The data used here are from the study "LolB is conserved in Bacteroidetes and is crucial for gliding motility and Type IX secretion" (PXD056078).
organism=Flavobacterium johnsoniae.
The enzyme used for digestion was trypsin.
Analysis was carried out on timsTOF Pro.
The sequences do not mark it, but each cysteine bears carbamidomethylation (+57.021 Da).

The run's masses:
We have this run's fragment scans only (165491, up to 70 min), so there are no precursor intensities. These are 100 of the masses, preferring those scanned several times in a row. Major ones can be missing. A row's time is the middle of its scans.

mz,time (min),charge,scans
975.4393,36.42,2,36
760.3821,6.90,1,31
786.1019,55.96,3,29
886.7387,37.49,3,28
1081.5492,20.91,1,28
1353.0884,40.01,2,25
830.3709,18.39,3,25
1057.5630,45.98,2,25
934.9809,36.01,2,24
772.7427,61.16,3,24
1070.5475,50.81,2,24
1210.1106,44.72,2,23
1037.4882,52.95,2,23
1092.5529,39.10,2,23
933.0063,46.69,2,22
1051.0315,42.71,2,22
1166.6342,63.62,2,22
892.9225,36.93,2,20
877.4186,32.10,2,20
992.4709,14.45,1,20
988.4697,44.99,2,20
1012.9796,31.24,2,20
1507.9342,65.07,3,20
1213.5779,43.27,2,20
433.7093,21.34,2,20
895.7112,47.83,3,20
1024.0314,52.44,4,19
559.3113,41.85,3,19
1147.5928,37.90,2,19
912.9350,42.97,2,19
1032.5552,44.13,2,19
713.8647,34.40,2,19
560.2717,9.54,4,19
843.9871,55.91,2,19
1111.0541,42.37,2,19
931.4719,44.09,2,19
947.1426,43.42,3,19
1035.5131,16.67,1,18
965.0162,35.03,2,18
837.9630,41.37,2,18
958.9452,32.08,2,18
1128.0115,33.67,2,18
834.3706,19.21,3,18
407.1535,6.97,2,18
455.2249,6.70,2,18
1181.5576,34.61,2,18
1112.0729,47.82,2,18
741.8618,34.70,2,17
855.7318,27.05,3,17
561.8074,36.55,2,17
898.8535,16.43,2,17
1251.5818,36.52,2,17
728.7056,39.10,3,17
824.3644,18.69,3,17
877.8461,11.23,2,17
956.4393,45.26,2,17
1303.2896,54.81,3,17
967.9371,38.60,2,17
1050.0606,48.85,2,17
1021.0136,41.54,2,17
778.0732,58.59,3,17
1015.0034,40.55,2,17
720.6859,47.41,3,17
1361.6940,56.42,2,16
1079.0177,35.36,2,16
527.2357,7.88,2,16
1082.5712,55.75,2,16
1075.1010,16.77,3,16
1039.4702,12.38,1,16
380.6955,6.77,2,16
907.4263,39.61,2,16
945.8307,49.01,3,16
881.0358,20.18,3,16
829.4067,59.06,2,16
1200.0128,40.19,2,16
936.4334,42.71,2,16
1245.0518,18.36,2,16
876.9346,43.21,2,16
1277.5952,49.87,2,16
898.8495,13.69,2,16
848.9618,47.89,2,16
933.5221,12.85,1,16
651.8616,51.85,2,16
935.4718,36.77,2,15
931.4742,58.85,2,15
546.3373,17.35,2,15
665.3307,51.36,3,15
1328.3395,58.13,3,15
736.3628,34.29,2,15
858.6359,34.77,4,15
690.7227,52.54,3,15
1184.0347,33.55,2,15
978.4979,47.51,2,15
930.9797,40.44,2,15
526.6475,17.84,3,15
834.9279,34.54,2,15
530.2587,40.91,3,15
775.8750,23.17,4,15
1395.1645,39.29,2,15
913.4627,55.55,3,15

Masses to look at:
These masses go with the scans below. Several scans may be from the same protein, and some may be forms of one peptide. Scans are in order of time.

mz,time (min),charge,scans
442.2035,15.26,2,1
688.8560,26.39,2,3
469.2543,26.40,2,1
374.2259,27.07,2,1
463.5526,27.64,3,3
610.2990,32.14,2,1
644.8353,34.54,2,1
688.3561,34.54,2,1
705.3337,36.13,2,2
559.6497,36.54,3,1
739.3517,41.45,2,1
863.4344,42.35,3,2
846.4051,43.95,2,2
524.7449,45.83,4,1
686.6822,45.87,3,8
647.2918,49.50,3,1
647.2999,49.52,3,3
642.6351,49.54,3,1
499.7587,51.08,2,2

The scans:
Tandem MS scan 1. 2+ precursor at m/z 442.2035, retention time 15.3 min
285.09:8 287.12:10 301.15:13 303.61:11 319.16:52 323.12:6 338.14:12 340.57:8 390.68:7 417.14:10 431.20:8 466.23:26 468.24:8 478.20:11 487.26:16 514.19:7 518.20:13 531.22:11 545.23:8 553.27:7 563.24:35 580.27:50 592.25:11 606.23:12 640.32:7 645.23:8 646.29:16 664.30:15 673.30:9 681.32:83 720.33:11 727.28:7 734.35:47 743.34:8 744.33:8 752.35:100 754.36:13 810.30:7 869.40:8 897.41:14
Best candidate: MATNFN[Deamidated]GK, probability 0.90
Fragment assignments: {"y3": 319.16, "y4": 466.23, "y5": 580.27, "y6": 681.32, "y7": 752.35, "y5-NH3": 563.24, "y7-H2O": 734.35}

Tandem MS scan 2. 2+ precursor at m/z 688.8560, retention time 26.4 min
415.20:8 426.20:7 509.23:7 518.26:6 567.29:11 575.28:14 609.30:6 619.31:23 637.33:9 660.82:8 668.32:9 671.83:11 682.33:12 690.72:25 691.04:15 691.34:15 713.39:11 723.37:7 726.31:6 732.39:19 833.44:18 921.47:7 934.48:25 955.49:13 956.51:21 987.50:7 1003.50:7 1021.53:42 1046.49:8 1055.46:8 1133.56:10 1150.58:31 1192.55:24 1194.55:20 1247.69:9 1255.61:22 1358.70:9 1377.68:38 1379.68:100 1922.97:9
Best candidate: NLQSTTITDEVR, probability 0.99
Fragment assignments: {"y4": 518.26, "y5": 619.31, "y6": 732.39, "y7": 833.44, "y8": 934.48, "y9": 1021.53, "y10^2": 575.28, "y9-H2O": 1003.50, "b4-NH3": 426.20}

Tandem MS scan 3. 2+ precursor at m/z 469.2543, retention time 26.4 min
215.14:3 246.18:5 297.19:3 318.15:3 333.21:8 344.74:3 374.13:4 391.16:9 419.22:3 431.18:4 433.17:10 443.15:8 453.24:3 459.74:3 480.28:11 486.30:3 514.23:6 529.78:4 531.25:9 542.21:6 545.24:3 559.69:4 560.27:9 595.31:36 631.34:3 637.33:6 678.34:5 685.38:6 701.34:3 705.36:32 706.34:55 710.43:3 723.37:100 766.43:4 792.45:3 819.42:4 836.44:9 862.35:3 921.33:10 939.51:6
Best candidate: TLQDFSVK, probability 0.99
Fragment assignments: {"y2": 246.18, "y3": 333.21, "y4": 480.28, "y5": 595.31, "y6": 723.37, "y7": 836.44, "b2": 215.14, "y6-H2O": 705.36, "y6-NH3": 706.34, "y7-NH3": 819.42, "QDF internal": 391.16}

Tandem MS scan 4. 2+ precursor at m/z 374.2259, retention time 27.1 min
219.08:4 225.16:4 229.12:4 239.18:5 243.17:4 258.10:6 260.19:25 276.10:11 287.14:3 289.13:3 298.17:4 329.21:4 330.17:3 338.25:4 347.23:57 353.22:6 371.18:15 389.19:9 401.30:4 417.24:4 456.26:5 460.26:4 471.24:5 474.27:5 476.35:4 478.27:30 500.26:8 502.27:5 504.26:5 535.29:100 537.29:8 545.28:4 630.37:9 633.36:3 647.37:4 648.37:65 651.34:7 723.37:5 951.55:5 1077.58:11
Best candidate: VIGMSLK, probability 0.99
Fragment assignments: {"y2": 260.19, "y3": 347.23, "y4": 478.27, "y5": 535.29, "y6": 648.37, "y2-NH3": 243.17, "y3-H2O": 329.21, "y4-H2O": 460.26, "y6-H2O": 630.37, "MS internal": 219.08, "GMS internal": 276.10}

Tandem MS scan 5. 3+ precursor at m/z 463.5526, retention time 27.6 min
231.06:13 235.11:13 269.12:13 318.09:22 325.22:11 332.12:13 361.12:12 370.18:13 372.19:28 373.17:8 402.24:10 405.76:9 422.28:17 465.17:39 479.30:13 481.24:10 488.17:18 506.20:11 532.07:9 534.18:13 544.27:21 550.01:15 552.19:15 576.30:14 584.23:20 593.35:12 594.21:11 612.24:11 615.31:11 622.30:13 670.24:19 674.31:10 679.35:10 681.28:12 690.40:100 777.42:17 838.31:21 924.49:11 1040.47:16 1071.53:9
Best candidate: FSDDFSPNGFKK, probability 0.99
Fragment assignments: {"y3": 422.28, "y4": 479.30, "y5": 593.35, "y6": 690.40, "y7": 777.42, "y8": 924.49, "b2": 235.11, "b4": 465.17, "b5": 612.24, "b3-H2O": 332.12, "b5-H2O": 594.21}

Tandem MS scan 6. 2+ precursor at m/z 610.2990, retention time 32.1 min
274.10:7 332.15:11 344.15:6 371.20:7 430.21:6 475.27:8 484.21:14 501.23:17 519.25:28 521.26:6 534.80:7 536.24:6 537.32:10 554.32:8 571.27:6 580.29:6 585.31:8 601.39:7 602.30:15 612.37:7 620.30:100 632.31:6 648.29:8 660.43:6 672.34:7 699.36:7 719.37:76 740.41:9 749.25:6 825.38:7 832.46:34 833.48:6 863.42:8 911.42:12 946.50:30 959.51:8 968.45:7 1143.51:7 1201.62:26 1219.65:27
Best candidate: SGENLVTWADK, probability 0.99
Fragment assignments: {"y4": 519.25, "y5": 620.30, "y6": 719.37, "y7": 832.46, "y8": 946.50, "b3": 274.10, "b5": 501.23, "y5-H2O": 602.30}

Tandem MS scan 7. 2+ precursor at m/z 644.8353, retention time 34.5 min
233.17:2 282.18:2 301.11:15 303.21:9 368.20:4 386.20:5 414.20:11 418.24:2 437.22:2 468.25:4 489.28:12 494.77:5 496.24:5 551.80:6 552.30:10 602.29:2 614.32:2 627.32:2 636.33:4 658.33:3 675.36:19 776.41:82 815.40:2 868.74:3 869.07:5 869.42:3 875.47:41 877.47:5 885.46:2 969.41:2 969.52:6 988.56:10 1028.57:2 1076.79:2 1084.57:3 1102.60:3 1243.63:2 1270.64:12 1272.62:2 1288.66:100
Best candidate: GENLVTWADKR, probability 0.99
Fragment assignments: {"y2": 303.21, "y3": 418.24, "y4": 489.28, "y5": 675.36, "y6": 776.41, "y7": 875.47, "y8": 988.56, "y9": 1102.60, "y9^2": 551.80, "b3": 301.11, "b4": 414.20, "b6": 614.32, "y5-NH3": 658.33, "b5-NH3": 496.24, "a4": 386.20, "precursor-NH3^2": 636.33, "precursor": 1288.66}

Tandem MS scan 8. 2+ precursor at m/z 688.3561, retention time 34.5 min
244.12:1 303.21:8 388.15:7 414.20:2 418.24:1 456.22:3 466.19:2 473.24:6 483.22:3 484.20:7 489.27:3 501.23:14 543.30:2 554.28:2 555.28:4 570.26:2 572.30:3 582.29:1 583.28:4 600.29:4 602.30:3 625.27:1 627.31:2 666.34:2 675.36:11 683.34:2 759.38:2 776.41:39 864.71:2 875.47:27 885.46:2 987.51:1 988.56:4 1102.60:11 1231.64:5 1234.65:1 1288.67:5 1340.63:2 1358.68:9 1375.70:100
Relative to scan 7, this peptide measures about 87.04 Da heavier. Recurring here: scan 7's y2, y3, y4, y5, y6, y7, y8 and y9. Shifted by that mass: scan 7's b3 to 388.15 (b4 here), b4 to 501.23 (b5 here).
Best candidate: SGENLVTWADKR, probability 0.99
Fragment assignments: {"y2": 303.21, "y3": 418.24, "y4": 489.27, "y5": 675.36, "y6": 776.41, "y7": 875.47, "y8": 988.56, "y9": 1102.60, "y10": 1231.64, "y11": 1288.67, "b4": 388.15, "b5": 501.23, "b6": 600.29, "y6-NH3": 759.38, "b5-H2O": 483.22, "b5-NH3": 484.20, "b6-H2O": 582.29, "b6-NH3": 583.28, "b7-H2O": 683.34, "a5": 473.24, "precursor": 1375.70, "GENL internal": 414.20}

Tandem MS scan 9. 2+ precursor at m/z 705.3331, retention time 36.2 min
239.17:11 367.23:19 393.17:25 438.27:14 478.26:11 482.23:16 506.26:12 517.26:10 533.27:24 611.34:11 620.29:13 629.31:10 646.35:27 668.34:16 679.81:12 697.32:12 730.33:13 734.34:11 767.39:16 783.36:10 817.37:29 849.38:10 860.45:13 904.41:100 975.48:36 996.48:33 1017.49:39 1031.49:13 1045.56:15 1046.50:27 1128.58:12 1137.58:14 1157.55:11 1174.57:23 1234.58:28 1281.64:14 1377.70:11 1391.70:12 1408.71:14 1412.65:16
Best candidate: TGSFISSTFYGDK, probability 0.90
Fragment assignments: {"y4": 482.23, "y6": 730.33, "y7": 817.37, "y8": 904.41, "y9": 1017.49, "b4": 393.17, "b5": 506.26, "a5": 478.26}

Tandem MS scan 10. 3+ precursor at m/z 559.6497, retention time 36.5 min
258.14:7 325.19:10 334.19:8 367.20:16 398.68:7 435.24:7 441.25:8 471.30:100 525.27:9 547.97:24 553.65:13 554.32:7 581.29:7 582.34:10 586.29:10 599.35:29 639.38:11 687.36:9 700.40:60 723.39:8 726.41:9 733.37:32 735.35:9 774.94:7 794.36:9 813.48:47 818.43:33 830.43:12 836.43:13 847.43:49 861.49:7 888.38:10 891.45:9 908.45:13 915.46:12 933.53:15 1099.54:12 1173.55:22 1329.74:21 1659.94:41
Best candidate: QAFKEFLITQPQVK, probability 0.90
Fragment assignments: {"y4": 471.30, "y5": 599.35, "y6": 700.40, "y7": 813.48, "y13^2": 774.94, "b5-H2O": 586.29, "b7-NH3": 847.43, "precursor-H2O^3": 553.65, "KE internal": 258.14, "PQV internal": 325.19}

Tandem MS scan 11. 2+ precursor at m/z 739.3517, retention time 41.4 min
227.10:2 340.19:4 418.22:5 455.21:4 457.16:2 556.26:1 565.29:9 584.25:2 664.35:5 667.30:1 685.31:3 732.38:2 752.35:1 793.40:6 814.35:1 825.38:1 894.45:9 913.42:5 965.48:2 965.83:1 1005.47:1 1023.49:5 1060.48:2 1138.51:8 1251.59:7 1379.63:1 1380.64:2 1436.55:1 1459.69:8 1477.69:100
Best candidate: PEIDETEVFWGR, probability 0.99
Fragment assignments: {"y3": 418.22, "y4": 565.29, "y5": 664.35, "y6": 793.40, "y7": 894.45, "y8": 1023.49, "y9": 1138.51, "y10": 1251.59, "y11": 1380.64, "b2": 227.10, "b3": 340.19, "b4": 455.21, "b5": 584.25, "b6": 685.31, "b7": 814.35, "b8": 913.42, "b9": 1060.48, "y8-H2O": 1005.47, "b6-H2O": 667.30, "a5": 556.26, "precursor": 1477.69}

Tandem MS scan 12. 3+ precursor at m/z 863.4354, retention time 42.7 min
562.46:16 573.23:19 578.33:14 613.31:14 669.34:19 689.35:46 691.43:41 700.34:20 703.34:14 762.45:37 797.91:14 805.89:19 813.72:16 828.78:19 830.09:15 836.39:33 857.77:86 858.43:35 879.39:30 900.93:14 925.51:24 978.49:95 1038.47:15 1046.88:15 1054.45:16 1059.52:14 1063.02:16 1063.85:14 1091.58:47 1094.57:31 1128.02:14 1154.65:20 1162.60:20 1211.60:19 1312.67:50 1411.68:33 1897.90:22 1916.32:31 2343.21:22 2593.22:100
Best candidate: KVYTEEEVLANTGNDYALNFVAK, probability 0.90
Fragment assignments: {"y5": 578.33, "y6": 691.43, "y7": 762.45, "y8": 925.51, "y11": 1211.60, "y12": 1312.67, "b8": 978.49, "b9": 1091.58, "b10": 1162.60, "b12^2": 689.35, "b17": 1897.90, "b19^2": 1063.02, "b20-NH3^2": 1128.02, "precursor-NH3^3": 857.77}

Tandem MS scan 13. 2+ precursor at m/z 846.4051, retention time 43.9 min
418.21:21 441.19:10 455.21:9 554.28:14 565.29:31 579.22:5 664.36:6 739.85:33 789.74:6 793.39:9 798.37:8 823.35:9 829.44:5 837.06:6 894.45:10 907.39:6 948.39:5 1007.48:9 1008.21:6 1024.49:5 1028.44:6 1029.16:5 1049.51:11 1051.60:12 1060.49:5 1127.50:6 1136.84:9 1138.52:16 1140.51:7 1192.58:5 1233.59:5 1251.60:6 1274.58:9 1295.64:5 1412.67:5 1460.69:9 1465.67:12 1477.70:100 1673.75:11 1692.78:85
Compared with scan 11, this peptide measures about 214.11 Da heavier. Recurring here: scan 11's y3, y4, y5, y6, y7, y9 and y10. Moved by the same mass: scan 11's b3 to 554.28 (b5 here), b5 to 798.37 (b7 here), b7 to 1028.44 (b9 here), b9 to 1274.58 (b11 here).
Best candidate: VDPEIDETEVFWGR, probability 0.99
Fragment assignments: {"y3": 418.21, "y4": 565.29, "y5": 664.36, "y6": 793.39, "y7": 894.45, "y9": 1138.52, "y10": 1251.60, "y12": 1477.70, "b4": 441.19, "b5": 554.28, "b7": 798.37, "b9": 1028.44, "b10": 1127.50, "b11": 1274.58, "y10-H2O": 1233.59, "y12-NH3": 1460.69, "DPEI internal": 455.21}

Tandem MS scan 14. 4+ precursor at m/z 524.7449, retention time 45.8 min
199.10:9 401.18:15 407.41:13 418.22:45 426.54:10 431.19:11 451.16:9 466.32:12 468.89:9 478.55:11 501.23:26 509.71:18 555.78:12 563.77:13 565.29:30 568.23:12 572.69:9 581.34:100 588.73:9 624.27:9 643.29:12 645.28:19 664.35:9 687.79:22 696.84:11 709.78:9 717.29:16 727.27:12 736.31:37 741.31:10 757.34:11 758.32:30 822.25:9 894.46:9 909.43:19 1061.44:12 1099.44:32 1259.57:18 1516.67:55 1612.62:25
Relative to scan 13, this peptide measures about 404.15 Da heavier. The peaks in common include that scan's y3, y4, y5 and y7.
Best candidate: RLPVDPEIDETEVFWGR with a calcium ion in place of two protons (+37.947 Da) (unlocalised), probability 0.90
Fragment assignments: {"y3": 418.22, "y4": 565.29, "y5": 664.35, "y7": 894.46, "y8": 1061.44, "y9^2": 588.73, "y10^2": 645.28, "y12^2": 758.32, "b4": 466.32, "b5": 581.34, "b11-H2O^2": 643.29, "b13-H2O^2": 757.34}

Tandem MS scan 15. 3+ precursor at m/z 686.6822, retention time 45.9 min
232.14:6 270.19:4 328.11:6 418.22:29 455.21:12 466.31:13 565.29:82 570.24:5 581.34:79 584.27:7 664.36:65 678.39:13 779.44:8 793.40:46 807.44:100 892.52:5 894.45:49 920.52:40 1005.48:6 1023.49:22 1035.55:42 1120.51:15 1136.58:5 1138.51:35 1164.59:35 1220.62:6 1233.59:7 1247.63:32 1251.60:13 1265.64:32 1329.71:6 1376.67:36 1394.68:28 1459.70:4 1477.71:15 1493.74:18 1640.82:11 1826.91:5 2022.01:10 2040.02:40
Against scan 14, this peptide measures about 37.93 Da lighter. The peaks in common include that scan's b4, b5, y3, y4, y5 and y7.
Best candidate: RLPVDPEIDETEVFWGR, probability 0.99
Fragment assignments: {"y3": 418.22, "y4": 565.29, "y5": 664.36, "y6": 793.40, "y7": 894.45, "y8": 1023.49, "y9": 1138.51, "y10": 1251.60, "b2": 270.19, "b4": 466.31, "b5": 581.34, "b6": 678.39, "b7": 807.44, "b8": 920.52, "b9": 1035.55, "b10": 1164.59, "b11": 1265.64, "b12": 1394.68, "b13": 1493.74, "b14": 1640.82, "b15": 1826.91, "y8-H2O": 1005.48, "y9-H2O": 1120.51, "y10-H2O": 1233.59, "b11-H2O": 1247.63, "b12-H2O": 1376.67, "a7": 779.44, "a8": 892.52, "DPEI internal": 455.21}

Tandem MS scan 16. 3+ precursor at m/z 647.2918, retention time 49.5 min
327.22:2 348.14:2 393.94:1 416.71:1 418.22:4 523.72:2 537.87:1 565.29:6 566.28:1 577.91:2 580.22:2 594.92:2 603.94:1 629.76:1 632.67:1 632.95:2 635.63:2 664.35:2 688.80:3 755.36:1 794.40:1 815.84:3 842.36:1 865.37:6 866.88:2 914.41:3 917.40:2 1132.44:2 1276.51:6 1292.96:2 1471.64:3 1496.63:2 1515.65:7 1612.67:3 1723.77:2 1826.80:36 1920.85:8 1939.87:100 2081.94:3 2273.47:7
Against scan 14, the neutral mass is about 156.10 Da lighter. The peaks in common include scan 14's y3, y4 and y5.
Best candidate: LPVDPEIDETEVFWGR plus a calcium ion in place of two protons (+37.947 Da), site not determined, probability 0.90
Fragment assignments: {"y3": 418.22, "y4": 565.29, "y5": 664.35, "y12": 1515.65, "y13^2": 815.84, "y14^2": 865.37, "y15": 1826.80, "b8": 917.40, "b11": 1276.51, "y13-H2O": 1612.67, "precursor": 1939.87}

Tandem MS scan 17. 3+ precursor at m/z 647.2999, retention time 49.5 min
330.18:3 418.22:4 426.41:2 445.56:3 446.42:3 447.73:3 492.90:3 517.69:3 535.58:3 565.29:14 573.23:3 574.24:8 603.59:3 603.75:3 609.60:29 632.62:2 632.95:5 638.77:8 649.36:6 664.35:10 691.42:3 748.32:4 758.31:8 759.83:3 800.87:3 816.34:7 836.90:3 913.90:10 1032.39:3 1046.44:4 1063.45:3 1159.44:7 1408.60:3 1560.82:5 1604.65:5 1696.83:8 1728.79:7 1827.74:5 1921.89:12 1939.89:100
Best candidate: LPVDPEIDETEVFWGR + a calcium ion in place of two protons (+37.947 Da) (site open), probability 0.40 or other, probability 0.60
Fragment assignments: {"y3": 418.22, "y4": 565.29, "y5": 664.35, "y7^2": 447.73, "y15^2": 913.90, "y15^3": 609.60, "b9": 1046.44, "y9-NH3": 1159.44, "precursor": 1939.89}

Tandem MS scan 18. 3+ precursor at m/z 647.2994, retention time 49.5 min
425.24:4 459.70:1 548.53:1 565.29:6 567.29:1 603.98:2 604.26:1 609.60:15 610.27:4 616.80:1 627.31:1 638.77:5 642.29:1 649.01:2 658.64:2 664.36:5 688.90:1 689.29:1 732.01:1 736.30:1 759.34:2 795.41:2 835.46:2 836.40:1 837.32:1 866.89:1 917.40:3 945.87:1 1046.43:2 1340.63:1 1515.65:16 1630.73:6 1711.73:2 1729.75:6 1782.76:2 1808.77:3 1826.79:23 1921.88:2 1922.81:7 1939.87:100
Same precursor as scan 16 and at about the same time. A modification may sit on another residue here, which would move the fragments between the two sites. The peaks in common include scan 16's b8, y4, y5, y12 and y15.
Best candidate: LPVDPEIDETEVFWGR and a potassium ion in place of a proton (+37.956 Da), position not fixed by the fragments, probability 0.90
Fragment assignments: {"y4": 565.29, "y5": 664.36, "y12": 1515.65, "y14": 1729.75, "y15": 1826.79, "y15^3": 609.60, "b4": 425.24, "b6": 689.29, "b8": 917.40, "b9": 1046.43, "y14-H2O": 1711.73, "y15-H2O": 1808.77, "precursor": 1939.87}

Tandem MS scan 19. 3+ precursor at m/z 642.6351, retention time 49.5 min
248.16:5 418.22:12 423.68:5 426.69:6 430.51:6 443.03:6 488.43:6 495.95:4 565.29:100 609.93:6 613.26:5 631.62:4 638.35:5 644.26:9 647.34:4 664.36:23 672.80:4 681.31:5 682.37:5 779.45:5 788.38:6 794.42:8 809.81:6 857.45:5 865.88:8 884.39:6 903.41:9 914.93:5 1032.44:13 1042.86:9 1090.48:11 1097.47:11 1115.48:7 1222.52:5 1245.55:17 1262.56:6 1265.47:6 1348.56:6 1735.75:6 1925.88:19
Best candidate: LPVDPEIDETEVFWGR and an aluminium ion in place of three protons (+23.958 Da), position not fixed by the fragments, probability 0.40 or other, probability 0.60
Fragment assignments: {"y3": 418.22, "y4": 565.29, "y5": 664.36, "b7": 788.38, "b8": 903.41, "b9": 1032.44, "b11": 1262.56, "y5-NH3": 647.34, "b10-H2O": 1115.48}

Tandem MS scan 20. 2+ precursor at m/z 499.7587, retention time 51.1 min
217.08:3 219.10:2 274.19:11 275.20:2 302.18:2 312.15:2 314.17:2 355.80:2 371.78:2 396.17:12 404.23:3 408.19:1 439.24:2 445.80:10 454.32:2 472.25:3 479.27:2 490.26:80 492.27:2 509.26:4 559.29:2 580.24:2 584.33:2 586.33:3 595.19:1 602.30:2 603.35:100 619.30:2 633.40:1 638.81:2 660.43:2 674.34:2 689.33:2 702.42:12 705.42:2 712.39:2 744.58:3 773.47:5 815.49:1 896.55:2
Best candidate: unassigned

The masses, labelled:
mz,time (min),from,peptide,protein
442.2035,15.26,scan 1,MATNFN[Deamidated]GK,Type I phosphodiesterase/nucleotide pyrophosphatase (A5FP14)
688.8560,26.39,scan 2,NLQSTTITDEVR,Type I phosphodiesterase/nucleotide pyrophosphatase (A5FP14)
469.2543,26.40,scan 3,TLQDFSVK,Type I phosphodiesterase/nucleotide pyrophosphatase (A5FP14)
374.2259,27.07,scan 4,VIGMSLK,Type I phosphodiesterase/nucleotide pyrophosphatase (A5FP14)
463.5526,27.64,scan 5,FSDDFSPNGFKK,Type I phosphodiesterase/nucleotide pyrophosphatase (A5FP14)
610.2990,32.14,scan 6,SGENLVTWADK,SusC-like TonB-dependent receptor (A5FAF5)
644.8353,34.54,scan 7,GENLVTWADKR,SusC-like TonB-dependent receptor (A5FAF5)
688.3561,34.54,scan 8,SGENLVTWADKR,SusC-like TonB-dependent receptor (A5FAF5)
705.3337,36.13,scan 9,TGSFISSTFYGDK,Type I phosphodiesterase/nucleotide pyrophosphatase (A5FP14)
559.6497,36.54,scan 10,QAFKEFLITQPQVK,Type I phosphodiesterase/nucleotide pyrophosphatase (A5FP14)
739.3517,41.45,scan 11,PEIDETEVFWGR,SusC-like TonB-dependent receptor (A5FAF5)
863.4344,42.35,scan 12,KVYTEEEVLANTGNDYALNFVAK,Type I phosphodiesterase/nucleotide pyrophosphatase (A5FP14)
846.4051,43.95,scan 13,VDPEIDETEVFWGR,SusC-like TonB-dependent receptor (A5FAF5)
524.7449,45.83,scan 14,"RLPVDPEIDETEVFWGR plus a calcium ion in place of two protons (+37.947 Da), site not determined",SusC-like TonB-dependent receptor (A5FAF5)
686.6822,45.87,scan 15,RLPVDPEIDETEVFWGR,SusC-like TonB-dependent receptor (A5FAF5)
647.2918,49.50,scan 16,"LPVDPEIDETEVFWGR, carrying a calcium ion in place of two protons (+37.947 Da) at an undetermined site",SusC-like TonB-dependent receptor (A5FAF5)
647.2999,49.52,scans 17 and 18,LPVDPEIDETEVFWGR with a potassium ion in place of a proton (+37.956 Da); the site is not settled,SusC-like TonB-dependent receptor (A5FAF5)
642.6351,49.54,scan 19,"LPVDPEIDETEVFWGR, carrying an aluminium ion in place of three protons (+23.958 Da) at an undetermined site (only a guess)","SusC-like TonB-dependent receptor (A5FAF5), if the peptide is right"
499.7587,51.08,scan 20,unlabelled,-

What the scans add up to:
- Scans 1, 2, 3, 4, 5, 9, 10 and 12: 8 peptides of Type I phosphodiesterase/nucleotide pyrophosphatase (Fjoh_0023, A5FP14). These scans cover residues 41-52, 129-155, 176-188, 372-379 and 413-449 of its 539 residues.
- Scans 6, 7, 8, 11, 13, 14, 15, 16 and 18: 7 peptides of SusC-like TonB-dependent receptor (Fjoh_4814, A5FAF5). These scans cover residues 1052-1079 of its 1095 residues. Scans 17 and 19 may belong here too.